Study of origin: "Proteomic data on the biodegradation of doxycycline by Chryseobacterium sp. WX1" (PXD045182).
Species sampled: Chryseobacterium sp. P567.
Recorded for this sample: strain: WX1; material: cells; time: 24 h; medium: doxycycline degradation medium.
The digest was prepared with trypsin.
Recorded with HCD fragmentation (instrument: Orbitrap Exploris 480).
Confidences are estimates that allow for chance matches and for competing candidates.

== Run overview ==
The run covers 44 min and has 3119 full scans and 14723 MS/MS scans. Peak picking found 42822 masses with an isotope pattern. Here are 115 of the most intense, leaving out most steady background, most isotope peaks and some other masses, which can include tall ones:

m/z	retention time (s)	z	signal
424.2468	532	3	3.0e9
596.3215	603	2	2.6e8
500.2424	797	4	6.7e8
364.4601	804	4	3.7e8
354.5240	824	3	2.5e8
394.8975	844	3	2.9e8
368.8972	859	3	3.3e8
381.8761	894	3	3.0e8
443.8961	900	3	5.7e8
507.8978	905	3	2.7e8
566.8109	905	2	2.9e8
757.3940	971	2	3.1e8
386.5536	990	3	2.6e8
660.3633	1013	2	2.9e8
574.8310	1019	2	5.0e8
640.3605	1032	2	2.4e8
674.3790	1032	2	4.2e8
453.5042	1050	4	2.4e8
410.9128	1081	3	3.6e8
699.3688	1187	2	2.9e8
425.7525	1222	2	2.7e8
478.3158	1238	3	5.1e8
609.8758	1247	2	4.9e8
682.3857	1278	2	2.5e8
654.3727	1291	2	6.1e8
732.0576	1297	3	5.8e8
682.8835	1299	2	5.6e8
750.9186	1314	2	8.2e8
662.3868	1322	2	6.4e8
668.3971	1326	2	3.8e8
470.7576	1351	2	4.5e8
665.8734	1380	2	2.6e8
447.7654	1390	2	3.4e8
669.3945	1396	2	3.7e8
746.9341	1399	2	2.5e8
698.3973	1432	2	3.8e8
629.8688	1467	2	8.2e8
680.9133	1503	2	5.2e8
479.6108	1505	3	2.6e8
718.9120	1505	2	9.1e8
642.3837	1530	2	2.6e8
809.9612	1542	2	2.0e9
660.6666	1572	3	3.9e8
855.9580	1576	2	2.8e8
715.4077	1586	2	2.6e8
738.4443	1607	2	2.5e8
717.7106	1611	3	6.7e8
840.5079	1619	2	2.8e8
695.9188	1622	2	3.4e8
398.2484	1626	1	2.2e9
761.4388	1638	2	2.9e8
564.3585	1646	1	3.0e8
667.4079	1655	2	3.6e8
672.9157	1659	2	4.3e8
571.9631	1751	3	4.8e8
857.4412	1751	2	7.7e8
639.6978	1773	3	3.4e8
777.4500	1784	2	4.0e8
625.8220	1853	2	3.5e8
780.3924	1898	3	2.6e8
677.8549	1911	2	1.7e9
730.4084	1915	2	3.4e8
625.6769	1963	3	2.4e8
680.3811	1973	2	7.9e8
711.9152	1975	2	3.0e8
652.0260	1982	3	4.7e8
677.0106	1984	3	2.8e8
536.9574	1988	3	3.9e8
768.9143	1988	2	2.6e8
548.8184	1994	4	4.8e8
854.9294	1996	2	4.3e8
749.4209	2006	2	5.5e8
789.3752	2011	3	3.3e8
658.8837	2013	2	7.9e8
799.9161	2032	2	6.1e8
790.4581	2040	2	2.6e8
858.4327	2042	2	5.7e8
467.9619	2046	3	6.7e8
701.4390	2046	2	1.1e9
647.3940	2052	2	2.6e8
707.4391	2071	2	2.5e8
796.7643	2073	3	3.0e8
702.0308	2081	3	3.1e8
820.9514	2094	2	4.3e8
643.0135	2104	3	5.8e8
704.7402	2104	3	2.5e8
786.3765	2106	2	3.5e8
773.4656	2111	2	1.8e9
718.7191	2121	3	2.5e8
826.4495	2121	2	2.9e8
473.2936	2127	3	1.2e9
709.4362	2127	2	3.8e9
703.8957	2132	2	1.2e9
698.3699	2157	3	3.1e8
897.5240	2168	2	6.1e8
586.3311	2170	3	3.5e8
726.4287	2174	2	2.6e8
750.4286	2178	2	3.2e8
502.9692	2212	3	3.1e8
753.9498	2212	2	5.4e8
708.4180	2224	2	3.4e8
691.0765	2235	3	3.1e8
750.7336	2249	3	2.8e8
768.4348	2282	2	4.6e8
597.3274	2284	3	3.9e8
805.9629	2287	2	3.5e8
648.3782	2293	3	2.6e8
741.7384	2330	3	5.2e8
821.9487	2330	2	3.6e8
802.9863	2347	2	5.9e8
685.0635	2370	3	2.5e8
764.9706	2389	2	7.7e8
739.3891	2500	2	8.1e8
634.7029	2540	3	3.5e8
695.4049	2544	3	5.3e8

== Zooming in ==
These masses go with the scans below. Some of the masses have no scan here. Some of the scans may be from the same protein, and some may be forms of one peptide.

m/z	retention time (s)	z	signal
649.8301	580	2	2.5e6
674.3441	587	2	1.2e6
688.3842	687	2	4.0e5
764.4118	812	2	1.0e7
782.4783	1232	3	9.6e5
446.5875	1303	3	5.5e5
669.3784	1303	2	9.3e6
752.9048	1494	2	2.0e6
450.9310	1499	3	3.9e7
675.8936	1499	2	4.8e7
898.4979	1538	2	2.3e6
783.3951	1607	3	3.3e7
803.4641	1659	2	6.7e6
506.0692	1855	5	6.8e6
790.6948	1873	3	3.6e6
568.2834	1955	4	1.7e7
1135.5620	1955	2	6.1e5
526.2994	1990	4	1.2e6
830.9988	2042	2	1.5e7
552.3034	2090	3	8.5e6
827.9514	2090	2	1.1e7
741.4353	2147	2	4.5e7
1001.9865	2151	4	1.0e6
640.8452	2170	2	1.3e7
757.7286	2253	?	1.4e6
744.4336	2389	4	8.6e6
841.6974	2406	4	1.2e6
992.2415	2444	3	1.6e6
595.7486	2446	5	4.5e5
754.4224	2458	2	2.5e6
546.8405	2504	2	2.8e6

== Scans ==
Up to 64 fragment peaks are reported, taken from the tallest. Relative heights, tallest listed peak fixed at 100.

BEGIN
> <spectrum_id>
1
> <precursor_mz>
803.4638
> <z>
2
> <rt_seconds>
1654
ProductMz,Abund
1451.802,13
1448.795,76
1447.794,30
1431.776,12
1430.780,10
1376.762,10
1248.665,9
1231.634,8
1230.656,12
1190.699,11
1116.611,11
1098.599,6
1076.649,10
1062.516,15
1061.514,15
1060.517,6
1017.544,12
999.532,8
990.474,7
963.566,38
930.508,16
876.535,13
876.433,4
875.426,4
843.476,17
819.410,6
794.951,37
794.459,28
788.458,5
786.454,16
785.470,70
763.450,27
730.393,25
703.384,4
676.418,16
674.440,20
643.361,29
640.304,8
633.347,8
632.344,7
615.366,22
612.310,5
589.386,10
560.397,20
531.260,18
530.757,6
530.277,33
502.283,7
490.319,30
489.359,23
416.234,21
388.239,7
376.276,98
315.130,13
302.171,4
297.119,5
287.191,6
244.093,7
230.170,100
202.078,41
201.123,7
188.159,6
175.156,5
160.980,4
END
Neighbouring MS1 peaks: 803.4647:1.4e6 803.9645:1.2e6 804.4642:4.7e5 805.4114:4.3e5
Assigned peaks:
mz,ion
201.123,IS internal
230.170,cleaved tag
244.093,EN internal
287.191,b1+
376.276,y1+
388.239,a2+
416.234,b2+
490.319,y2+
502.283,a3+
530.277,b3+
589.386,y3+
615.366,a4+
643.361,b4+
676.418,y4+
730.393,b5+
763.450,y5+
794.459,prec-H2O++
794.951,prec-NH3++
843.476,b6+
876.535,y6+
930.508,b7+
963.566,y7+
999.532,b8-H2O+
1017.544,b8+
1076.649,y8+
1098.599,b9-H2O+
1116.611,b9+
1190.699,y9+
1230.656,b10+
Matches:
1. [TMT6plex]-GENISLSSVNK[TMT6plex] - almost certain, 99%
From: Carboxypeptidase-like regulatory domain-containing protein (EU348_13725, A0A411DP94, Chryseobacterium indologenes)

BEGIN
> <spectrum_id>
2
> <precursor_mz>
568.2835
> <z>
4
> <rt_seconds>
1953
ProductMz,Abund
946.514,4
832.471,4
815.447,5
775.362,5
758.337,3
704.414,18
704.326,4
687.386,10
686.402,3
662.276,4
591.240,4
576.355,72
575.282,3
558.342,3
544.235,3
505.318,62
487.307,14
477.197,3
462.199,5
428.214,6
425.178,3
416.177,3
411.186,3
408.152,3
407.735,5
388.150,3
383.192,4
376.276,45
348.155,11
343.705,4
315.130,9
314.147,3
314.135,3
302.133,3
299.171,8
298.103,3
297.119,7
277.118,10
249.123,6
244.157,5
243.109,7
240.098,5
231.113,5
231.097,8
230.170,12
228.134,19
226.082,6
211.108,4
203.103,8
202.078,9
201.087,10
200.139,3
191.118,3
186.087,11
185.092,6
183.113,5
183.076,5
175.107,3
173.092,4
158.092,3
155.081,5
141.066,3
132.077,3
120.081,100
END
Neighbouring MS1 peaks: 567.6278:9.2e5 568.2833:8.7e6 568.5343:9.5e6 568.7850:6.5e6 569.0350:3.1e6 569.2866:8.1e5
Assigned peaks:
mz,ion
120.081,imm. F
158.092,NA-CO internal
173.092,AE-CO internal
175.107,TT-CO internal
183.076,AE-H2O internal
185.092,TT-H2O internal
186.087,NA internal
200.139,a2+
201.087,AE internal
203.103,TT internal
211.108,b2-NH3+
228.134,b2+
230.170,cleaved tag
231.097,TE internal
231.113,FT-H2O internal
243.109,NQ internal
244.157,y2-H2O++
249.123,FT internal
277.118,EF internal
297.119,NAE-H2O internal
299.171,b3+
302.133,TEA internal
314.147,ANQ internal
315.130,NAE internal
343.705,y4-H2O++
348.155,AEF internal
376.276,y1+
407.735,y5-H2O++
411.186,b4-NH3+
416.177,TEAN internal
428.214,b4+
462.199,NAEF internal
477.197,AEFE internal
487.307,y2-H2O+
505.318,y2+
558.342,y3-H2O+
575.282,b5+
576.355,y3+
686.402,y4-H2O+
687.386,y4-NH3+
704.326,b6+
704.414,y4+
758.337,b7-NH3+
775.362,b7+
815.447,y5-NH3+
832.471,y5+
946.514,y6+
Matches:
1. INAEFEAFTTEANQQAEK[TMT6plex] - almost certain, 99%
From: Histone H1 (EG352_05080, A0A1Z3W158, Chryseobacterium indologenes)

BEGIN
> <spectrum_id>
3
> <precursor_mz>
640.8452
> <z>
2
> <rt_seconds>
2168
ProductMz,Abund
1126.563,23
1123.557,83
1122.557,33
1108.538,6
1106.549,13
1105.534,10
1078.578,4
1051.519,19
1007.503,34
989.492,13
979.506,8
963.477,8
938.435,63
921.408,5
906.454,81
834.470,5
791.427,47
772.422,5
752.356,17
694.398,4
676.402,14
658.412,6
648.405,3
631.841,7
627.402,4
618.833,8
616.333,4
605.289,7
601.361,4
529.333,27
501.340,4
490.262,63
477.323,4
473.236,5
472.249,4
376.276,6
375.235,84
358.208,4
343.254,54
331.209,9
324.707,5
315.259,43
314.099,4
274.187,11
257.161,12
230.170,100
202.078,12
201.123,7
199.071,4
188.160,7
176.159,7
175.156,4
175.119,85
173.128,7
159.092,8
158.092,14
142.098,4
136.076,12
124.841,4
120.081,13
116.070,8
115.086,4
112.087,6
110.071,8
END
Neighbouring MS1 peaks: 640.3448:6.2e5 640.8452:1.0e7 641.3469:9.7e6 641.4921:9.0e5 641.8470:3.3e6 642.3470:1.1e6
Assigned peaks:
mz,ion
112.087,imm. R-NH3
120.081,imm. F
158.092,y1-NH3+
159.092,imm. W
173.128,TV-CO internal
175.119,y1+
201.123,TV internal
230.170,cleaved tag
257.161,y2-NH3+
274.187,y2+
315.259,a1+
343.254,b1+
358.208,y3-NH3+
375.235,y3+
472.249,y4-H2O+
473.236,y4-NH3+
490.262,y4+
501.340,a2+
529.333,b2+
605.289,y5+
631.841,prec-H2O++
648.405,a3+
676.402,b3+
752.356,y6+
791.427,b4+
906.454,b5+
921.408,y7-NH3+
938.435,y7+
979.506,a6+
989.492,b6-H2O+
1007.503,b6+
Matches:
1. [TMT6plex]-IWFDDTVR - almost certain, 99%
From: DNA gyrase/topoisomerase IV subunit A (EU348_10420, A0A411DMK3, Chryseobacterium indologenes)

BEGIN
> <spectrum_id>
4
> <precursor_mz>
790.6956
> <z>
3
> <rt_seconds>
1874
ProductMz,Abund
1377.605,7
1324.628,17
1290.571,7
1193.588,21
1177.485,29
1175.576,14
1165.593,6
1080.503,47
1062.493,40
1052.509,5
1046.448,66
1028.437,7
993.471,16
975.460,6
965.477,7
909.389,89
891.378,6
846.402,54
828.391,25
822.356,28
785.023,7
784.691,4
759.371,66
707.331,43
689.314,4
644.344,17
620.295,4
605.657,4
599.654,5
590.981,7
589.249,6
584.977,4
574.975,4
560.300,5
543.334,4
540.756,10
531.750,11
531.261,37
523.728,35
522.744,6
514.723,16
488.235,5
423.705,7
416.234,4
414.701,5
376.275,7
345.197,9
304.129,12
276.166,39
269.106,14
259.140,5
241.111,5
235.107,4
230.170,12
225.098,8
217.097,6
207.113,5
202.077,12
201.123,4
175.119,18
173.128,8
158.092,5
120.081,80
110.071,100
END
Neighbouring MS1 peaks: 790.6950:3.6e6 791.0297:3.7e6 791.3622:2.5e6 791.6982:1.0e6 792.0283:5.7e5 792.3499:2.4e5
Assigned peaks:
mz,ion
110.071,imm. H
120.081,imm. F
158.092,y1-NH3+
173.128,SL-CO internal
175.119,y1+
201.123,SL internal
207.113,SF-CO internal
217.097,SF-H2O internal
225.098,HS internal
230.170,cleaved tag
235.107,SF internal
241.111,MH-CO internal
259.140,y2-NH3+
269.106,MH internal
276.166,y2+
345.197,b1+
416.234,b2+
514.723,y9-H2O++
523.728,y9++
531.261,b3+
589.249,y10++
620.295,y5+
644.344,b4+
707.331,y6+
759.371,b5+
784.691,prec-H2O+++
785.023,prec-NH3+++
822.356,y7+
828.391,b6-H2O+
846.402,b6+
891.378,y8-H2O+
909.389,y8+
965.477,a7+
975.460,b7-H2O+
993.471,b7+
1028.437,y9-H2O+
1046.448,y9+
1052.509,a8+
1062.493,b8-H2O+
1080.503,b8+
1165.593,a9+
1175.576,b9-H2O+
1177.485,y10+
1193.588,b9+
1290.571,y11+
1324.628,b10+
1377.605,y12+
Matches:
1. [TMT6plex]-DADLDSFSLMHSDSNTETR - almost certain, 99%
From: Outer membrane protein beta-barrel domain-containing protein (EU348_04820, A0A411DJK1, Chryseobacterium indologenes)

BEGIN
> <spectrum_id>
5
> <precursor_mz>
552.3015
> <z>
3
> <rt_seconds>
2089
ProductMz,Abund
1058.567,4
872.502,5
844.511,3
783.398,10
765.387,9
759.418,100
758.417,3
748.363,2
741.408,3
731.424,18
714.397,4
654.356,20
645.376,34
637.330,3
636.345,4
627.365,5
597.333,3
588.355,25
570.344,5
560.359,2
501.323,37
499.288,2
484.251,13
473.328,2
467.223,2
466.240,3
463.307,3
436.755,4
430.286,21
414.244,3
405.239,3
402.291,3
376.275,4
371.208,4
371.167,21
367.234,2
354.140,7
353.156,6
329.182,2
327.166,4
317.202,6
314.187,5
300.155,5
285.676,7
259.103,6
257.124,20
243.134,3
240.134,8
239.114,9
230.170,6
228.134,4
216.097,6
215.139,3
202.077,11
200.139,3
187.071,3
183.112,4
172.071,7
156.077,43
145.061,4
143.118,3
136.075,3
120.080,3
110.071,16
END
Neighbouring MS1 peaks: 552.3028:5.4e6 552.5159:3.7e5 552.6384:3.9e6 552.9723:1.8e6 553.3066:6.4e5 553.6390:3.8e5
Assigned peaks:
mz,ion
110.071,imm. H
145.061,SG internal
156.077,y1+
172.071,GN internal
187.071,EG internal
200.139,NI-CO internal
215.139,IE-CO internal
216.097,NT internal
228.134,NI internal
230.170,cleaved tag
239.114,y2-H2O+
243.134,IE internal
257.124,y2+
259.103,SGN internal
300.155,IEG internal
317.202,b1+
329.182,INT internal
353.156,y3-H2O+
354.140,y3-NH3+
371.167,y3+
402.291,a2+
430.286,b2+
466.240,y4-H2O+
467.223,y4-NH3+
473.328,a3+
484.251,y4+
501.323,b3+
560.359,a4+
570.344,b4-H2O+
588.355,b4+
597.333,y5+
627.365,b5-H2O+
636.345,y6-H2O+
637.330,y6-NH3+
645.376,b5+
654.356,y6+
731.424,a6+
741.408,b6-H2O+
759.418,b6+
765.387,y7-H2O+
783.398,y7+
844.511,a7+
872.502,b7+
1058.567,b9+
Matches:
1. [TMT6plex]-SLASGNIEGLINTH - almost certain, 99%
From: cytochrome-c oxidase (ccoN, A0A411DP13, Chryseobacterium indologenes)

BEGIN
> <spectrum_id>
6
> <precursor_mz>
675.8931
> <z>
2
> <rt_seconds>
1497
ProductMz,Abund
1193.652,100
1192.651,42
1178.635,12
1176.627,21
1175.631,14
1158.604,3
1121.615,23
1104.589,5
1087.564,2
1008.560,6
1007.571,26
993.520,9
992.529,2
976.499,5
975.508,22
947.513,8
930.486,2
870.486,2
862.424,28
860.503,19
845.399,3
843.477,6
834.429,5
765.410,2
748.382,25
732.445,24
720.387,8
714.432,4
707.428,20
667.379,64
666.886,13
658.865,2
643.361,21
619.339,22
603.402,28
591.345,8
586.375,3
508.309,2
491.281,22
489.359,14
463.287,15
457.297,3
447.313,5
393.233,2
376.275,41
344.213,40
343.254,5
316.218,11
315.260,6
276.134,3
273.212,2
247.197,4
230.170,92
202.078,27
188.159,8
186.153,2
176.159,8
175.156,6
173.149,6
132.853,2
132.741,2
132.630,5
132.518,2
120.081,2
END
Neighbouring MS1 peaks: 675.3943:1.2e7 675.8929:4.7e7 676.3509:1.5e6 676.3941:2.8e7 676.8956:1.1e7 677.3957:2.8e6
Assigned peaks:
mz,ion
120.081,imm. F
230.170,cleaved tag
276.134,FQ internal
316.218,a1+
344.213,b1+
376.275,y1+
463.287,a2+
489.359,y2+
491.281,b2+
586.375,y3-NH3+
591.345,a3+
603.402,y3+
619.339,b3+
666.886,prec-H2O++
667.379,prec-NH3++
714.432,y4-H2O+
720.387,a4+
732.445,y4+
748.382,b4+
834.429,a5+
843.477,y5-NH3+
845.399,b5-NH3+
860.503,y5+
862.424,b5+
947.513,a6+
975.508,b6+
1007.571,y6+
Matches:
1. [TMT6plex]-NFQENLK[TMT6plex] - almost certain, 99%
From: Sec translocon accessory complex subunit YajC (yajC, A0A411DI28, Chryseobacterium indologenes)

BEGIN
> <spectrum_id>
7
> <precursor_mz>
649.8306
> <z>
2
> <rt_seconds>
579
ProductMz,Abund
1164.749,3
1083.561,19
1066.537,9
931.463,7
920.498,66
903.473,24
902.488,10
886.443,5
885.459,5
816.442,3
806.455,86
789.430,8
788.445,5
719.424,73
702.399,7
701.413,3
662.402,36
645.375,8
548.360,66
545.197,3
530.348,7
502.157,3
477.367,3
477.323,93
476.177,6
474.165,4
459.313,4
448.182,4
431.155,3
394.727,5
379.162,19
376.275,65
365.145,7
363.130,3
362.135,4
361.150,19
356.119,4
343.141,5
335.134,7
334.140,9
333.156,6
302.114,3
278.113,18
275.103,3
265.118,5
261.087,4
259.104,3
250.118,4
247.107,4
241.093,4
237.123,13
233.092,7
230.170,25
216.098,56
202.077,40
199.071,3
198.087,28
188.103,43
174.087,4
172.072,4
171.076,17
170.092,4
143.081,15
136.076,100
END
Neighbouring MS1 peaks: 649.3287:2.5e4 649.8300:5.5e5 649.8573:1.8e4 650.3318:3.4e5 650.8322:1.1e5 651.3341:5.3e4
Assigned peaks:
mz,ion
136.076,imm. Y
172.072,GN internal
188.103,a2+
198.087,b2-H2O+
199.071,b2-NH3+
216.098,b2+
230.170,cleaved tag
237.123,TY-CO internal
241.093,NSG-H2O internal
247.107,TY-H2O internal
250.118,YN-CO internal
259.104,NSG internal
265.118,TY internal
278.113,YN internal
361.150,b3-H2O+
362.135,b3-NH3+
365.145,YNS internal
376.275,y1+
379.162,b3+
394.727,y6-H2O++
459.313,y2-H2O+
476.177,b4-NH3+
477.323,y2+
530.348,y3-H2O+
548.360,y3+
645.375,y4-NH3+
662.402,y4+
701.413,y5-H2O+
702.399,y5-NH3+
719.424,y5+
788.445,y6-H2O+
789.430,y6-NH3+
806.455,y6+
902.488,y7-H2O+
903.473,y7-NH3+
920.498,y7+
1066.537,y8-NH3+
1083.561,y8+
Matches:
1. NTYNSGNATK[TMT6plex] - almost certain, 99%
From: Metallophosphoesterase (EU348_14125, A0A411DPF9, Chryseobacterium indologenes)

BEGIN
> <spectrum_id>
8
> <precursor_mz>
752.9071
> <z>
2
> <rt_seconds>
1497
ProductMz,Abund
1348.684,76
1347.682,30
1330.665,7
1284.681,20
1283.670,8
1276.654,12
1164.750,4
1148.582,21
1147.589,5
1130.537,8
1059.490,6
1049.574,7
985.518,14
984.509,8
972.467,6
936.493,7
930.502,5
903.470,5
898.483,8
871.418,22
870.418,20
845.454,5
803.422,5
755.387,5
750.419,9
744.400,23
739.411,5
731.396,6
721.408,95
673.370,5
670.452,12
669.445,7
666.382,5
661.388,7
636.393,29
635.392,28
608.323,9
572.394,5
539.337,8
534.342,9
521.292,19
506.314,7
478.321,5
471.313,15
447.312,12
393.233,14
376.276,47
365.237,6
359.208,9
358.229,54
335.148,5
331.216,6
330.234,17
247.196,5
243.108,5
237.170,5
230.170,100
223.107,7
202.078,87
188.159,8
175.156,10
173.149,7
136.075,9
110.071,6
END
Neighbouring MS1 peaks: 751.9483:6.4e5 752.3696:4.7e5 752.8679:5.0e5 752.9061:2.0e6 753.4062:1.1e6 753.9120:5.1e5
Assigned peaks:
mz,ion
136.075,imm. Y
230.170,cleaved tag
330.234,a1+
358.229,b1+
376.276,y1+
447.312,y2+
521.292,b2+
534.342,y3+
608.323,b3+
635.392,y4+
750.419,y5+
755.387,b4+
870.418,b5+
871.418,b5+ isotope
1147.589,y8+
Matches:
1. [TMT6plex]-QYSFDTSAK[TMT6plex] - almost certain, 99%
From: Outer membrane protein beta-barrel domain-containing protein (EU348_04820, A0A411DJK1, Chryseobacterium indologenes)

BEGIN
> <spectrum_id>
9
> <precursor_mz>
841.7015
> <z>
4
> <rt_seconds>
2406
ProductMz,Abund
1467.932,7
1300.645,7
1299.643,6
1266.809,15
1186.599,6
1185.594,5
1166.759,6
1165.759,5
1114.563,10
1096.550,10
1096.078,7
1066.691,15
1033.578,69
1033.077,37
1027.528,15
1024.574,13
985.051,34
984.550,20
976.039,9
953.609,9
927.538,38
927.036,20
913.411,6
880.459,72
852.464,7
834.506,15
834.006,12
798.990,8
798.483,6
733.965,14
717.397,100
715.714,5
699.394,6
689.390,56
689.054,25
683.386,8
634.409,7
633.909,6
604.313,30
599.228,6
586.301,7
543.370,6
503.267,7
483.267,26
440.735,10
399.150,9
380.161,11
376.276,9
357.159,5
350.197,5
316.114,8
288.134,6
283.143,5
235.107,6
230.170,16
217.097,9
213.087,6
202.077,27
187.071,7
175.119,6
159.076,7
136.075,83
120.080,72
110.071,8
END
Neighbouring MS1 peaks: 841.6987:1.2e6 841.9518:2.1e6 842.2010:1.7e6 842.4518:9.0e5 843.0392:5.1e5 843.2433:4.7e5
Assigned peaks:
mz,ion
120.080,imm. F
136.075,imm. Y
159.076,SA internal
175.119,y1+
187.071,GE internal
213.087,PN[Deamidated] internal
217.097,FS-H2O internal
230.170,cleaved tag
235.107,FS internal
399.150,PN[Deamidated]GE internal
483.267,y4+
503.267,b3+
586.301,b4-H2O+
599.228,PN[Deamidated]GEAE internal
604.313,b4+
633.909,y9++
634.409,y9++ isotope
689.054,y17+++
689.390,y17+++ isotope
717.397,b5+
733.965,y11++
798.483,y12++
798.990,y12++ isotope
834.006,y13++
834.506,y13++ isotope
852.464,a6+
880.459,b6+
927.036,y15++
927.538,y15++ isotope
953.609,y6+
976.039,y16-NH3++
984.550,y16++
985.051,y16++ isotope
1027.528,b7+
1033.077,y17++
1033.578,y17++ isotope
1066.691,y7+
1096.550,b8-H2O+
1114.563,b8+
1165.759,y8+
1166.759,y8+ isotope
1185.594,b9+
1186.599,b9+ isotope
1266.809,y9+
1299.643,b10+
1300.645,b10+ isotope
Matches:
1. [TMT6plex]-GSETLYFSANPN[Deamidated]GEAETVTVLLK[TMT6plex]PNPR - highly likely, 90%
From: DNA gyrase/topoisomerase IV subunit A (EU348_10420, A0A411DMK3, Chryseobacterium indologenes)

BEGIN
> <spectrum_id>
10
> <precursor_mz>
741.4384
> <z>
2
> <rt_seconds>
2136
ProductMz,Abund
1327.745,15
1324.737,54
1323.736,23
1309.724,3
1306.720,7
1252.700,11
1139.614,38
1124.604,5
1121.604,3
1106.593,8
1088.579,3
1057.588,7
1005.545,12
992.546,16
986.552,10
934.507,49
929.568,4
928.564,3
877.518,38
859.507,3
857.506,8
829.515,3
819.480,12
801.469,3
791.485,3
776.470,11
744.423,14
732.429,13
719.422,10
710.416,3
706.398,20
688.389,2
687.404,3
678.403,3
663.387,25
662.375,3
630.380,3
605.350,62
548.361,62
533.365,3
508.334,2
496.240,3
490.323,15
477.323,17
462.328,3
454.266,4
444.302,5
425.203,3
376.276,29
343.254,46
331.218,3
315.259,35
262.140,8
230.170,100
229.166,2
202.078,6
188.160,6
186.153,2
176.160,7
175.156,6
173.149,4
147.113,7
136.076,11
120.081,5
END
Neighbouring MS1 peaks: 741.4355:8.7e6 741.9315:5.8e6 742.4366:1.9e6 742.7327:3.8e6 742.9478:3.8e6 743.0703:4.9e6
Assigned peaks:
mz,ion
120.081,imm. F
230.170,cleaved tag
315.259,a1+
343.254,b1+
376.276,y1+
462.328,a2+
477.323,y2+
490.323,b2+
548.361,y3+
605.350,b3+
663.387,y4+
678.403,a4+
688.389,b4-H2O+
706.398,b4+
732.429,prec-H2O++
776.470,y5+
791.485,a5+
801.469,b5-H2O+
819.480,b5+
859.507,y6-H2O+
877.518,y6+
934.507,b6+
992.546,y7+
1005.545,b7+
1088.579,b8-H2O+
1106.593,b8+
1121.604,y8-H2O+
1139.614,y8+
Matches:
1. [TMT6plex]-IFDTIDATK[TMT6plex] - highly likely, 90%
From: DNA gyrase/topoisomerase IV subunit A (EU348_10420, A0A411DMK3, Chryseobacterium indologenes)

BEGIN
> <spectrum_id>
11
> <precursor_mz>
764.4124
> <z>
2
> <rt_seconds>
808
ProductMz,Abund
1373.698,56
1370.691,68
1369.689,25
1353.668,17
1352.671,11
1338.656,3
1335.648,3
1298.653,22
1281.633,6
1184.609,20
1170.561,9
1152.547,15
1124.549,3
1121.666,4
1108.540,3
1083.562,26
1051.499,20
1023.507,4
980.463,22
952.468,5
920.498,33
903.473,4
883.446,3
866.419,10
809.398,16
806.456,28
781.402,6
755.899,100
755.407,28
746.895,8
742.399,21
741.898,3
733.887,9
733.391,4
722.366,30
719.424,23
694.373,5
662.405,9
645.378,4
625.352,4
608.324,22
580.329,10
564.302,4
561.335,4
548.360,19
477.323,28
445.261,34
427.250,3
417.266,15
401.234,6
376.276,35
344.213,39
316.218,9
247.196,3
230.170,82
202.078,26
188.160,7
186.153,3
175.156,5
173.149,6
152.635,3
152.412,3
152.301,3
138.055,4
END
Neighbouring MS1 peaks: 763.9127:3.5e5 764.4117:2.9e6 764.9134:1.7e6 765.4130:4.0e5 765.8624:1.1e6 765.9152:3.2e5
Relative to scan 7, the neutral mass is about 229.16 Da heavier. Recurring here: scan 7's y1+, y2+, y3+, y4+, y5+, y6+, y7+ and y8+. Moved by the same mass: that scan's b2+ to 445.261, b3+ to 608.324.
Assigned peaks:
mz,ion
230.170,cleaved tag
316.218,a1+
344.213,b1+
376.276,y1+
417.266,a2+
427.250,b2-H2O+
445.261,b2+
477.323,y2+
548.360,y3+
580.329,a3+
608.324,b3+
645.378,y4-NH3+
662.405,y4+
694.373,a4+
719.424,y5+
722.366,b4+
755.407,prec-H2O++
755.899,prec-NH3++
781.402,a5+
806.456,y6+
809.398,b5+
866.419,b6+
903.473,y7-NH3+
920.498,y7+
952.468,a7+
980.463,b7+
1023.507,a8+
1051.499,b8+
1083.562,y8+
1124.549,a9+
1152.547,b9+
1184.609,y9+
Matches:
1. [TMT6plex]-NTYNSGNATK[TMT6plex] - almost certain, 99%
From: Metallophosphoesterase (EU348_14125, A0A411DPF9, Chryseobacterium indologenes)

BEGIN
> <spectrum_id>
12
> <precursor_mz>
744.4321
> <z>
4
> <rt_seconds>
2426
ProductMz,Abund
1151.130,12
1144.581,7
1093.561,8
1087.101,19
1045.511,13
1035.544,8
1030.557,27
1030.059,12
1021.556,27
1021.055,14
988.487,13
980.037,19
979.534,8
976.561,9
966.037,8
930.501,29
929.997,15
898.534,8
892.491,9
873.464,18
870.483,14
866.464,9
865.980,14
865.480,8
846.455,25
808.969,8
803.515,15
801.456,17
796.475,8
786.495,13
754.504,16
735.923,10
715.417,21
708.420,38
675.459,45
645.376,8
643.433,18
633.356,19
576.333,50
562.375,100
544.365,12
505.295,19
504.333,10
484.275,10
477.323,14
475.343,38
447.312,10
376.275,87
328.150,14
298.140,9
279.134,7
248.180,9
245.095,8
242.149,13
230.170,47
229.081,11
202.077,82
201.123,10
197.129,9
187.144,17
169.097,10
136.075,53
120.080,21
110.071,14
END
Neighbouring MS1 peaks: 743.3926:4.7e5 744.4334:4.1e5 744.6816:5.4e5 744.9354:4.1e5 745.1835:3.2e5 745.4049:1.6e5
Assigned peaks:
mz,ion
120.080,imm. F
169.097,AP internal
201.123,VT internal
230.170,cleaved tag
242.149,LQ internal
298.140,PAE internal
376.275,y1+
475.343,y2+
505.295,b2+
544.365,y3-H2O+
562.375,y3+
576.333,b3+
675.459,y4+
715.417,IK[TMT6plex]DE internal
786.495,y5-NH3+
803.515,y5+
865.480,b12++
865.980,b12++ isotope
873.464,b6+
929.997,b13++
930.501,b13++ isotope
979.534,b14++
988.487,b7+
1021.055,b15-H2O++
1021.556,b15-H2O++ isotope
1030.059,b15++
1030.557,b15++ isotope
1045.511,b8+
1144.581,b9+
Matches:
1. [TMT6plex]-FQAPAEN[Deamidated]GVIK[TMT6plex]DEVTLQISVK[TMT6plex] - almost certain, 99%
From: YceI family protein (EU348_15375, A0A411DQ44, Chryseobacterium indologenes)

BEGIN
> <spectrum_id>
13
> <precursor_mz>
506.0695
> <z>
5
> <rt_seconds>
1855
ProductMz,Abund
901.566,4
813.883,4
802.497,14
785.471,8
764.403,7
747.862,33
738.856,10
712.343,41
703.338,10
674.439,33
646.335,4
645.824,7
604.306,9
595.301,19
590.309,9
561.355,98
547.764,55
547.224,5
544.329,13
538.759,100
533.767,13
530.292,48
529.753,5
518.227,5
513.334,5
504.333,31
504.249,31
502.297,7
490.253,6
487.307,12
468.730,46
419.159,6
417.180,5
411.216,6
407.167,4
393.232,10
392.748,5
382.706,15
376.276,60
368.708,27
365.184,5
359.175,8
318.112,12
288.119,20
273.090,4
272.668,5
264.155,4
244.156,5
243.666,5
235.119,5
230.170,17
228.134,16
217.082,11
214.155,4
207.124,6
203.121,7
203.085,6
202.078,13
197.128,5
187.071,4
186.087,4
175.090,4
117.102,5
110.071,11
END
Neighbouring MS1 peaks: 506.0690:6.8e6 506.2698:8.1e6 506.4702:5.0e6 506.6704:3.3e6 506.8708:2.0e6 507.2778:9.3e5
Assigned peaks:
mz,ion
110.071,imm. H
175.090,AM-CO internal
186.087,GQ internal
187.071,DA internal
203.085,AM internal
207.124,HP-CO internal
217.082,TD internal
228.134,VQ internal
230.170,cleaved tag
235.119,HP internal
244.156,y2-NH3++
272.668,y3-NH3++
288.119,TDA internal
318.112,DAM internal
359.175,MVQ internal
376.276,y1+
382.706,b4++
393.232,b1+
407.167,PHGD internal
411.216,b5++
417.180,DAMV internal
419.159,TDAM internal
468.730,b6++
487.307,y2-NH3+
502.297,a2+
504.249,b7++
504.333,y2+
530.292,b2+
538.759,b8-H2O++
544.329,y3-NH3+
547.764,b8++
561.355,y3+
595.301,b9-H2O++
604.306,b9++
645.824,b10-H2O++
674.439,y4+
703.338,b11-H2O++
712.343,b11++
738.856,b12-H2O++
747.862,b12++
764.403,b4+
785.471,y5-NH3+
802.497,y5+
901.566,y6+
Matches:
1. [TMT6plex]-YHPHGDASITDAMVQIGQK[TMT6plex] - almost certain, 99%
From: DNA gyrase/topoisomerase IV subunit A (EU348_10420, A0A411DMK3, Chryseobacterium indologenes)

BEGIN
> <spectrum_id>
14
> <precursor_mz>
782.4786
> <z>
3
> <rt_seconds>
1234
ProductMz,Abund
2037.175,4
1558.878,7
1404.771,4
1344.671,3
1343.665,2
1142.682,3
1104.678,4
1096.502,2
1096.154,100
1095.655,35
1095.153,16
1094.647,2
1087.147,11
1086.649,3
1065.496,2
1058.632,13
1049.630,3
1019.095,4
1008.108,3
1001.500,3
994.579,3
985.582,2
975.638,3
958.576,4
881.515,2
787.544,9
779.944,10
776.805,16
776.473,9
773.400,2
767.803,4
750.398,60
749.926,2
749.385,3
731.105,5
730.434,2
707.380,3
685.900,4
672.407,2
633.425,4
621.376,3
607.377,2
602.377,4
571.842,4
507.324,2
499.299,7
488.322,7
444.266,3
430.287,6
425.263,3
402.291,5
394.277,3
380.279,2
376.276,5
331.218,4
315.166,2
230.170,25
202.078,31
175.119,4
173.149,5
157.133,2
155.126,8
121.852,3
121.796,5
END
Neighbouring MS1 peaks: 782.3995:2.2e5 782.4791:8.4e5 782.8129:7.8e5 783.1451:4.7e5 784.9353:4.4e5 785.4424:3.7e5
Assigned peaks:
mz,ion
230.170,cleaved tag
331.218,b1+
376.276,y1+
394.277,b3++
402.291,a2+
430.287,b2+
488.322,y4++
507.324,b5++
571.842,b6++
602.377,y6++
621.376,b7++
672.407,y11+++
685.900,b8++
749.926,b9++
776.473,prec-H2O+++
776.805,prec-NH3+++
779.944,y9++
787.544,b3+
958.576,y10++
975.638,y4+
985.582,b11++
1008.108,y11++
1104.678,y5+
1142.682,b6+
1558.878,y9+
Matches:
1. [TMT6plex]-TVK[TMT6plex]PEEVEQNK[TMT6plex]K[TMT6plex] - almost certain, 99%
From: Tetratricopeptide repeat protein (EG352_04805, A0AAD1DUA5, Chryseobacterium indologenes)

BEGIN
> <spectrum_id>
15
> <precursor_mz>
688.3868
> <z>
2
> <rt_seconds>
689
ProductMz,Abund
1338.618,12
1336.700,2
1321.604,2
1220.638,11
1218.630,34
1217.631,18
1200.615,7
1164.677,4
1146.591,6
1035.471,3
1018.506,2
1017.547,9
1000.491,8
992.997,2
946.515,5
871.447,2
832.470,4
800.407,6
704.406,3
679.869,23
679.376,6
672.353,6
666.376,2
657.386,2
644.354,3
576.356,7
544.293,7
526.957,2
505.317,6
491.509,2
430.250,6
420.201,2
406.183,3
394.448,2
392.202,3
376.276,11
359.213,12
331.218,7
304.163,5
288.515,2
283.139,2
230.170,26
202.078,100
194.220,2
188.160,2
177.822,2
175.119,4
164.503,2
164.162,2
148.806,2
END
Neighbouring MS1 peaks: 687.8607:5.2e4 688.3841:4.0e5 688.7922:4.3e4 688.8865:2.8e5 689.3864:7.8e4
Against scan 2, the neutral mass is about 894.35 Da lighter. Recurring here: that scan's y1+, y2+, y3+, y5+ and y6+.
Assigned peaks:
mz,ion
230.170,cleaved tag
331.218,a1+
359.213,b1+
376.276,y1+
430.250,b2+
505.317,y2+
544.293,b3+
576.356,y3+
644.354,a4+
672.353,b4+
679.376,prec-H2O++
679.869,prec-NH3++
800.407,b5+
832.470,y5+
871.447,b6+
946.515,y6+
1000.491,b7+
1017.547,y7+
Matches:
1. [TMT6plex]-EANQQAEK[TMT6plex] - highly likely, 90%
From: Histone H1 (EG352_05080, A0A1Z3W158, Chryseobacterium indologenes)

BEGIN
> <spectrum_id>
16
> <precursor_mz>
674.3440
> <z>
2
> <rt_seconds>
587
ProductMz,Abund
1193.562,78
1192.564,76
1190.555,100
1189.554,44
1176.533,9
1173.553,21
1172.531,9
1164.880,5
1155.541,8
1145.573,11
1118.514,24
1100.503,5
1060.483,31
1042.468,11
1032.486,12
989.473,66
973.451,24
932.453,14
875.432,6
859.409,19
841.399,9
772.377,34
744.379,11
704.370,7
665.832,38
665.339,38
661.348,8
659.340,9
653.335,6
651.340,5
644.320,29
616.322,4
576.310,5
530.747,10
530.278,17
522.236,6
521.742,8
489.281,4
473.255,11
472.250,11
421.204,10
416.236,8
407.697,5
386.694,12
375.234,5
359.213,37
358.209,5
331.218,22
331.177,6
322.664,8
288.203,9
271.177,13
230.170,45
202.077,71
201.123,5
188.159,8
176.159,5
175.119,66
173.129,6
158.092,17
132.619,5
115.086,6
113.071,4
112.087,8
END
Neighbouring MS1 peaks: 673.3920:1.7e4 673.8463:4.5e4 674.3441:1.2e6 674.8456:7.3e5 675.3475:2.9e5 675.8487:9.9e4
Assigned peaks:
mz,ion
112.087,imm. R-NH3
158.092,y1-NH3+
173.129,SL-CO internal
175.119,y1+
201.123,SL internal
230.170,cleaved tag
271.177,y2-NH3+
288.203,y2+
331.218,a1+
358.209,y3-NH3+
359.213,b1+
375.234,y3+
416.236,b2+
472.250,y4-NH3+
473.255,b3+
489.281,y4+
530.278,b4+
576.310,y5+
616.322,a5+
644.320,b5+
665.339,prec-H2O++
665.832,prec-NH3++
704.370,y6+
744.379,a6+
772.377,b6+
841.399,b7-H2O+
859.409,b7+
875.432,y8+
932.453,y9+
973.451,b8+
989.473,y10+
1032.486,a9+
1042.468,b9-H2O+
1060.483,b9+
Matches:
1. [TMT6plex]-EGGGNQSNSLR - almost certain, 99%
From: Metallophosphoesterase (EU348_14125, A0A411DPF9, Chryseobacterium indologenes)

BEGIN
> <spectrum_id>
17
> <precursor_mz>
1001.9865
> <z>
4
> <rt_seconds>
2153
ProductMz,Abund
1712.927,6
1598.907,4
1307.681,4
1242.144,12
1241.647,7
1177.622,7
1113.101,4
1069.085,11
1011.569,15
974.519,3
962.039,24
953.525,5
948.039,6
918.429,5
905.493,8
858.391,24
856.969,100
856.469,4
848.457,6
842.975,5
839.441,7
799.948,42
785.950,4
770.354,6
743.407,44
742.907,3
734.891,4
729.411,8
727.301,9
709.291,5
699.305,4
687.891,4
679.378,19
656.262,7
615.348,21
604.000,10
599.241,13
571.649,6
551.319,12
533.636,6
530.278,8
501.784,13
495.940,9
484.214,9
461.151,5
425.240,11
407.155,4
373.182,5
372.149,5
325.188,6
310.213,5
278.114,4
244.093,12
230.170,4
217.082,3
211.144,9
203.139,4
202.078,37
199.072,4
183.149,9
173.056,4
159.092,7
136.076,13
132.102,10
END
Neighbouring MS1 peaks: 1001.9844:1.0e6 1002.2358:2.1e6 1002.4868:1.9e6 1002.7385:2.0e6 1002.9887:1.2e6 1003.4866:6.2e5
Assigned peaks:
mz,ion
132.102,y1+
136.076,imm. Y
173.056,DG internal
183.149,PL-CO internal
199.072,SE-H2O internal
203.139,y2+
211.144,PL internal
217.082,SE internal
230.170,cleaved tag
244.093,NE internal
278.114,YN internal
310.213,PLV internal
325.188,INP internal
372.149,NEQ internal
407.155,YNE internal
425.240,PLVD internal
461.151,DSEE internal
484.214,PSGGGQ internal
501.784,b5++
530.278,b3+
551.319,b6++
615.348,b7++
679.378,b8++
734.891,b9-NH3++
743.407,b9++
799.948,b10++
848.457,b11-NH3++
856.969,b11++
858.391,y10+
905.493,b12++
953.525,b13-NH3++
962.039,b13++
1011.569,b14++
1069.085,b15++
1241.647,b18++
1242.144,b18++ isotope
1712.927,b11+
Matches:
1. [TMT6plex]-NADK[TMT6plex]DVQQQINPLVDSEEMYNEQPSGGGQDGAI - almost certain, 99%
From: DUF4280 domain-containing protein (EU348_04360, A0A411DJJ9, Chryseobacterium indologenes)

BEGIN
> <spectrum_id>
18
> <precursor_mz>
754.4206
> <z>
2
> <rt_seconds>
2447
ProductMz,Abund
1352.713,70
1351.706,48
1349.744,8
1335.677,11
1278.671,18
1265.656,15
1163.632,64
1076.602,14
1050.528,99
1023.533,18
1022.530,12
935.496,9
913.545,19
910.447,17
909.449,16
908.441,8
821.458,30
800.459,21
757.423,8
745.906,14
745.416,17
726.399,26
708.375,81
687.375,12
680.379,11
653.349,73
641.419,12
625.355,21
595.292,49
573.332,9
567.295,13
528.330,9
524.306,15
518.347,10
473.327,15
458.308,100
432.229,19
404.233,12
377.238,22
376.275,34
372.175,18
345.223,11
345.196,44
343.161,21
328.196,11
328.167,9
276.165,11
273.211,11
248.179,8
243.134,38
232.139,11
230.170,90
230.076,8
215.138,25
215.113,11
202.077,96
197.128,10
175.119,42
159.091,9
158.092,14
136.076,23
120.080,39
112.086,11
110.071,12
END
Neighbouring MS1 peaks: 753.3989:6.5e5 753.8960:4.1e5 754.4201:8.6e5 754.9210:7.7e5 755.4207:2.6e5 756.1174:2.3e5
Assigned peaks:
mz,ion
112.086,imm. R-NH3
136.076,imm. Y
158.092,y1-NH3+
175.119,y1+
215.113,y2-NH3+
230.076,ND internal
230.170,cleaved tag
232.139,y2+
328.196,y3-NH3+
343.161,IND internal
345.196,b1+
345.223,y3+
404.233,a2+
432.229,b2+
458.308,y4+
567.295,a3+
573.332,y5+
595.292,b3+
680.379,a4+
687.375,y6+
708.375,b4+
745.416,prec-H2O++
745.906,prec-NH3++
800.459,y7+
821.458,b5+
913.545,y8+
935.496,b6+
1022.530,a7+
1050.528,b7+
1076.602,y9+
Matches:
1. [TMT6plex]-N[Deamidated]SYIINDILGR - almost certain, 99%
From: Alcaligin biosynthesis protein (EU348_10540, A0A411DMM4, Chryseobacterium indologenes)

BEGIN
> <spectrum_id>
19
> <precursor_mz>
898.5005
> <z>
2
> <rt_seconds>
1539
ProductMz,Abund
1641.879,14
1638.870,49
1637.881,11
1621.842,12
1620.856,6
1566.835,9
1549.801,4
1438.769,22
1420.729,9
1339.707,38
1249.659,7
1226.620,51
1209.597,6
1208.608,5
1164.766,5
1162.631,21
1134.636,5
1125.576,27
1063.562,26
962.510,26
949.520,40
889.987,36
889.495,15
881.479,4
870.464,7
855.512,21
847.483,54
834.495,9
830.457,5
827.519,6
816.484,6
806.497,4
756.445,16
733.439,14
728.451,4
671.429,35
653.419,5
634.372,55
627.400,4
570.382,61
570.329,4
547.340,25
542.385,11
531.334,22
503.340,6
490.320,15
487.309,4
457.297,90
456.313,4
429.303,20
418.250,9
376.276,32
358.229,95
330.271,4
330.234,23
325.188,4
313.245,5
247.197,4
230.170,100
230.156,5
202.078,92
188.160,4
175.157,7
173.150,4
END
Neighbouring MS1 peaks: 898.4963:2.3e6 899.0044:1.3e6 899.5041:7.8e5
Assigned peaks:
mz,ion
230.170,cleaved tag
330.234,a1+
358.229,b1+
376.276,y1+
429.303,a2+
457.297,b2+
490.320,y2+
542.385,a3+
547.340,y3+
570.382,b3+
634.372,y4+
653.419,b4-H2O+
671.429,b4+
733.439,y5+
806.497,a5+
816.484,b5-H2O+
830.457,y6-NH3+
834.495,b5+
847.483,y6+
889.495,prec-H2O++
889.987,prec-NH3++
949.520,b6+
962.510,y7+
1063.562,b7+
1125.576,y8+
1134.636,a8+
1162.631,b8+
1208.608,y9-H2O+
1209.597,y9-NH3+
1226.620,y9+
1249.659,b9+
1339.707,y10+
1420.729,b11+
1438.769,y11+
Matches:
1. [TMT6plex]-QVITYDNVSGNK[TMT6plex] - almost certain, 99%
From: Outer membrane protein beta-barrel domain-containing protein (EU348_04820, A0A411DJK1, Chryseobacterium indologenes)

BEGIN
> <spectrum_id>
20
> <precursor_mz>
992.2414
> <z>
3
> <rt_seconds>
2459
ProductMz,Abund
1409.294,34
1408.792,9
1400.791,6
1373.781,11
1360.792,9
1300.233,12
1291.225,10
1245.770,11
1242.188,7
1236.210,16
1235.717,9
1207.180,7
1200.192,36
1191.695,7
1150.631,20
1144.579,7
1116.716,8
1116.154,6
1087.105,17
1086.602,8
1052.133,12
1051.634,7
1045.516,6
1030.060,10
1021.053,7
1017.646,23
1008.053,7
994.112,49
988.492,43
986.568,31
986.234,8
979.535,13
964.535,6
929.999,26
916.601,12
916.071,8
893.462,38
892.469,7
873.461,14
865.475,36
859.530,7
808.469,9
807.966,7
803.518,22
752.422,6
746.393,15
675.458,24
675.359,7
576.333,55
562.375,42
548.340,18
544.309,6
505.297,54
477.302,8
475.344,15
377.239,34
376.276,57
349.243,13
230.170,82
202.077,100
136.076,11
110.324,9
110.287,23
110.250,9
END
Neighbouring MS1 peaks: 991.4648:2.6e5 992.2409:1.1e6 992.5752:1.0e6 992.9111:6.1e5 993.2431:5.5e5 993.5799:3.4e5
Same neutral mass as scan 12, in a different charge state. Recurring here: that scan's b13++, b14++, b15++, y1+, y2+, y3+, y4+ and y5+.
Assigned peaks:
mz,ion
230.170,cleaved tag
349.243,a1+
376.276,y1+
377.239,b1+
475.344,y2+
477.302,a2+
505.297,b2+
548.340,a3+
562.375,y3+
576.333,b3+
675.458,y4+
803.518,y5+
807.966,b11++
808.469,b11++ isotope
859.530,y11++
865.475,b12++
873.461,b6+
916.071,y12++
916.601,y6+
929.999,b13++
979.535,b14++
986.234,prec-H2O+++
986.568,prec-NH3+++
988.492,b7+
994.112,y14++
1017.646,y7+
1021.053,b15-H2O++
1030.060,b15++
1045.516,b8+
1051.634,y15++
1052.133,y15++ isotope
1086.602,b16++
1087.105,b16++ isotope
1116.154,y16++
1116.716,y8+
1144.579,b9+
1150.631,b17++
1200.192,y18++
1207.180,b18++
1235.717,y19++
1236.210,y19++ isotope
1242.188,b19-NH3++
1245.770,y9+
1291.225,b20-H2O++
1300.233,b20++
1360.792,y10+
Matches:
1. [TMT6plex]-FQAPAEN[Deamidated]GVIK[TMT6plex]DEVTLQISVK[TMT6plex] - almost certain, 99%
From: YceI family protein (EU348_15375, A0A411DQ44, Chryseobacterium indologenes)

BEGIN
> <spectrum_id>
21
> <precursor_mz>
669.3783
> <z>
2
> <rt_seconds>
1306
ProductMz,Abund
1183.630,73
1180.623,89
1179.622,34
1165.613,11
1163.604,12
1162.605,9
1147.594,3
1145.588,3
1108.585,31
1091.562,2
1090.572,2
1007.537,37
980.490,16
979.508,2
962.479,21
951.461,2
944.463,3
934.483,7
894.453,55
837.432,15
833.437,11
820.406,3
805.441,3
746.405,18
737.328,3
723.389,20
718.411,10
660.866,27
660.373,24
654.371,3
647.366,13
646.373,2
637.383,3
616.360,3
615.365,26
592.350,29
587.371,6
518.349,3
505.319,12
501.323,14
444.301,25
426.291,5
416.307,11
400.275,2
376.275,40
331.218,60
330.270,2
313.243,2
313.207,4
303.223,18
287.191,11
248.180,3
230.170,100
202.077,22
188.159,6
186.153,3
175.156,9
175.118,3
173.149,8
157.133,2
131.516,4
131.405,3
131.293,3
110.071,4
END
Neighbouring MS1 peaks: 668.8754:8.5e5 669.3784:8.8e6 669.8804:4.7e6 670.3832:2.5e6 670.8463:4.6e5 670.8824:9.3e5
Assigned peaks:
mz,ion
230.170,cleaved tag
303.223,a1+
331.218,b1+
376.275,y1+
416.307,a2+
426.291,b2-H2O+
444.301,b2+
501.323,b3+
505.319,y2+
587.371,a4+
592.350,y3+
615.365,b4+
660.373,prec-H2O++
660.866,prec-NH3++
718.411,a5+
723.389,y4+
746.405,b5+
805.441,a6+
820.406,y5-NH3+
833.437,b6+
837.432,y5+
894.453,y6+
934.483,a7+
944.463,b7-H2O+
962.479,b7+
1007.537,y7+
Matches:
1. [TMT6plex]-TIGNMSEK[TMT6plex] - almost certain, 99%
From: Metallophosphoesterase (EU348_14125, A0A411DPF9, Chryseobacterium indologenes)

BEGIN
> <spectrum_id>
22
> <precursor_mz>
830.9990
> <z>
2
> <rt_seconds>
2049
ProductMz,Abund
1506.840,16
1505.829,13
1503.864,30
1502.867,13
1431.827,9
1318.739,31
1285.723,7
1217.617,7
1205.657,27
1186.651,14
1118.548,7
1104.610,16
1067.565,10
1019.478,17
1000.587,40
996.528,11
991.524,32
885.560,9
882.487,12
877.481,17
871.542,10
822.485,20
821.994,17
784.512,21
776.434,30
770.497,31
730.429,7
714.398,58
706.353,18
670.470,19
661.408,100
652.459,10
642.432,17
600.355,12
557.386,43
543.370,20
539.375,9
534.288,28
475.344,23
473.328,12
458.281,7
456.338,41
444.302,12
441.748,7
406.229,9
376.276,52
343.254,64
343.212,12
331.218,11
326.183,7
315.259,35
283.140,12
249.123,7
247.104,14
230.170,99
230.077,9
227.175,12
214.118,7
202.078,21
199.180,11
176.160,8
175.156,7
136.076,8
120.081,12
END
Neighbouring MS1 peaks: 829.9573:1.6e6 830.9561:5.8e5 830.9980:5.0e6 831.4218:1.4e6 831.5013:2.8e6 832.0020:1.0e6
Assigned peaks:
mz,ion
230.170,cleaved tag
315.259,a1+
343.254,b1+
376.276,y1+
456.338,b2+
475.344,y2+
539.375,b3-H2O+
557.386,b3+
652.459,b4-H2O+
661.408,y4+
670.470,b4+
776.434,y5+
784.512,b5+
821.994,prec-H2O++
822.485,prec-NH3++
877.481,y6+
885.560,b6+
991.524,y7+
1000.587,b7+
1104.610,y8+
1186.651,b9+
1205.657,y9+
1285.723,b10+
1318.739,y10+
Matches:
1. [TMT6plex]-ILTINTN[Deamidated]GEVK[TMT6plex] - almost certain, 99%
From: DNA gyrase/topoisomerase IV subunit A (EU348_10420, A0A411DMK3, Chryseobacterium indologenes)

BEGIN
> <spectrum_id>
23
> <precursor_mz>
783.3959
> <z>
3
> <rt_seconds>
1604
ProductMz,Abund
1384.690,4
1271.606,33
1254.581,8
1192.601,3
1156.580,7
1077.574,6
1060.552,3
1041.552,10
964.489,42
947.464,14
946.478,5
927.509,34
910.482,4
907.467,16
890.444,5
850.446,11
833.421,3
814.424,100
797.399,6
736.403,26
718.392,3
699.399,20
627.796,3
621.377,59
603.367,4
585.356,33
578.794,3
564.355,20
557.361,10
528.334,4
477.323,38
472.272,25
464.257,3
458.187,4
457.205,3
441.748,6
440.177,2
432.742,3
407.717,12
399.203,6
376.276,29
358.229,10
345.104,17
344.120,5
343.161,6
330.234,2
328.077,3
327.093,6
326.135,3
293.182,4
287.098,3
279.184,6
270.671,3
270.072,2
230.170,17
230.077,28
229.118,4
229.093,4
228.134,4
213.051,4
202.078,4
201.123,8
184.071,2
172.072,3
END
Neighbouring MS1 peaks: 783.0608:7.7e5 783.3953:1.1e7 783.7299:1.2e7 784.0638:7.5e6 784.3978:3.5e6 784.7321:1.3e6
Assigned peaks:
mz,ion
172.072,GN internal
201.123,DI-CO internal
228.134,NI internal
229.093,GGN internal
229.118,DI internal
230.077,ND internal
230.170,cleaved tag
287.098,GND internal
330.234,a1+
343.161,IND internal
344.120,GGND internal
345.104,NDD internal
358.229,b1+
376.276,y1+
457.205,NIND internal
458.187,DIND internal
472.272,b2+
477.323,y2+
557.361,a3+
564.355,y3+
585.356,b3+
603.367,y4-H2O+
621.377,y4+
699.399,b4+
718.392,y5-H2O+
736.403,y5+
797.399,b5-NH3+
814.424,b5+
833.421,y6-NH3+
850.446,y6+
890.444,y7-NH3+
907.467,y7+
910.482,b6-NH3+
927.509,b6+
946.478,y8-H2O+
947.464,y8-NH3+
964.489,y8+
1041.552,b7+
1060.552,y9-NH3+
1077.574,y9+
1156.580,b8+
1192.601,y10+
1254.581,b9-NH3+
1271.606,b9+
1384.690,b10+
Matches:
1. [TMT6plex]-QNINDINDDLGGNDGSTK[TMT6plex] - almost certain, 99%
From: Uncharacterized protein (EU348_02320, A0A411DIA5, Chryseobacterium indologenes)

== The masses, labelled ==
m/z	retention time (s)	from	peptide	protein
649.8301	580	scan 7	NTYNSGNATK[TMT6plex]	Metallophosphoesterase (A0A411DPF9)
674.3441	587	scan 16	[TMT6plex]-EGGGNQSNSLR	Metallophosphoesterase (A0A411DPF9)
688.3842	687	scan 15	[TMT6plex]-EANQQAEK[TMT6plex]	Histone H1 (A0A1Z3W158)
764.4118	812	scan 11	[TMT6plex]-NTYNSGNATK[TMT6plex]	Metallophosphoesterase (A0A411DPF9)
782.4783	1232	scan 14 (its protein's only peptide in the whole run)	[TMT6plex]-TVK[TMT6plex]PEEVEQNK[TMT6plex]K[TMT6plex]	Tetratricopeptide repeat protein (A0AAD1DUA5) (rests on one peptide)
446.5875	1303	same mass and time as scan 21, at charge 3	[TMT6plex]-TIGNMSEK[TMT6plex]	Metallophosphoesterase (A0A411DPF9)
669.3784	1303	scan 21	[TMT6plex]-TIGNMSEK[TMT6plex]	Metallophosphoesterase (A0A411DPF9)
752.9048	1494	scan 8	[TMT6plex]-QYSFDTSAK[TMT6plex]	Outer membrane protein beta-barrel domain-containing protein (A0A411DJK1)
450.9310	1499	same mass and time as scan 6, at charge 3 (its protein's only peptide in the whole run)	[TMT6plex]-NFQENLK[TMT6plex]	yajC (rests on one peptide)
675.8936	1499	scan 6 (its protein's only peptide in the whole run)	[TMT6plex]-NFQENLK[TMT6plex]	yajC (rests on one peptide)
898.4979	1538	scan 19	[TMT6plex]-QVITYDNVSGNK[TMT6plex]	Outer membrane protein beta-barrel domain-containing protein (A0A411DJK1)
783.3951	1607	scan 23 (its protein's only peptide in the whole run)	[TMT6plex]-QNINDINDDLGGNDGSTK[TMT6plex]	Uncharacterized protein (A0A411DIA5) (rests on one peptide)
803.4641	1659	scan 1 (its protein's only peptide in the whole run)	[TMT6plex]-GENISLSSVNK[TMT6plex]	Carboxypeptidase-like regulatory domain-containing protein (A0A411DP94) (rests on one peptide)
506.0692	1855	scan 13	[TMT6plex]-YHPHGDASITDAMVQIGQK[TMT6plex]	DNA gyrase/topoisomerase IV subunit A (A0A411DMK3)
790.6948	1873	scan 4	[TMT6plex]-DADLDSFSLMHSDSNTETR	Outer membrane protein beta-barrel domain-containing protein (A0A411DJK1)
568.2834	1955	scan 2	INAEFEAFTTEANQQAEK[TMT6plex]	Histone H1 (A0A1Z3W158)
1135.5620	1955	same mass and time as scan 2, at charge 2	INAEFEAFTTEANQQAEK[TMT6plex]	Histone H1 (A0A1Z3W158)
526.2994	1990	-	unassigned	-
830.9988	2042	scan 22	[TMT6plex]-ILTINTN[Deamidated]GEVK[TMT6plex]	DNA gyrase/topoisomerase IV subunit A (A0A411DMK3)
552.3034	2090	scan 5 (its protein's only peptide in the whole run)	[TMT6plex]-SLASGNIEGLINTH	ccoN (rests on one peptide)
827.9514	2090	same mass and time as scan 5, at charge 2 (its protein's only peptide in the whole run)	[TMT6plex]-SLASGNIEGLINTH	ccoN (rests on one peptide)
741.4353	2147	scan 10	[TMT6plex]-IFDTIDATK[TMT6plex]	DNA gyrase/topoisomerase IV subunit A (A0A411DMK3)
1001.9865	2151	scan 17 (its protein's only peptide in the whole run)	[TMT6plex]-NADK[TMT6plex]DVQQQINPLVDSEEMYNEQPSGGGQDGAI	DUF4280 domain-containing protein (A0A411DJJ9) (rests on one peptide)
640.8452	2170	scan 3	[TMT6plex]-IWFDDTVR	DNA gyrase/topoisomerase IV subunit A (A0A411DMK3)
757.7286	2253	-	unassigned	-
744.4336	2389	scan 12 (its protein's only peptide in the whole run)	[TMT6plex]-FQAPAEN[Deamidated]GVIK[TMT6plex]DEVTLQISVK[TMT6plex]	YceI family protein (A0A411DQ44) (rests on one peptide)
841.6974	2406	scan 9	[TMT6plex]-GSETLYFSANPN[Deamidated]GEAETVTVLLK[TMT6plex]PNPR	DNA gyrase/topoisomerase IV subunit A (A0A411DMK3)
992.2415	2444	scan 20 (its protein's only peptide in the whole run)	[TMT6plex]-FQAPAEN[Deamidated]GVIK[TMT6plex]DEVTLQISVK[TMT6plex]	YceI family protein (A0A411DQ44) (rests on one peptide)
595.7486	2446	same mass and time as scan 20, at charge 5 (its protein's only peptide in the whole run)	[TMT6plex]-FQAPAEN[Deamidated]GVIK[TMT6plex]DEVTLQISVK[TMT6plex]	YceI family protein (A0A411DQ44) (rests on one peptide)
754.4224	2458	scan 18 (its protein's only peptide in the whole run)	[TMT6plex]-N[Deamidated]SYIINDILGR	Alcaligin biosynthesis protein (A0A411DMM4) (rests on one peptide)
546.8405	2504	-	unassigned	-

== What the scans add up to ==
- Scans 2 and 15: 2 peptides of Histone H1 (EG352_05080, A0A1Z3W158, Chryseobacterium indologenes). These scans cover residues 8-25 of its 58 residues.
- Scans 3, 9, 10, 13 and 22: 5 peptides of DNA gyrase/topoisomerase IV subunit A (EU348_10420, A0A411DMK3, Chryseobacterium indologenes). These scans cover residues 76-94, 471-479, 590-616, 664-671 and 691-701 of its 863 residues.
- Scans 4, 8 and 19: 3 peptides of Outer membrane protein beta-barrel domain-containing protein (EU348_04820, A0A411DJK1, Chryseobacterium indologenes). These scans cover residues 354-372, 400-408 and 731-742 of its 938 residues.
- Scans 7, 11, 16 and 21: 3 peptides of Metallophosphoesterase (EU348_14125, A0A411DPF9, Chryseobacterium indologenes). These scans cover residues 452-462, 521-528 and 864-873 of its 1238 residues.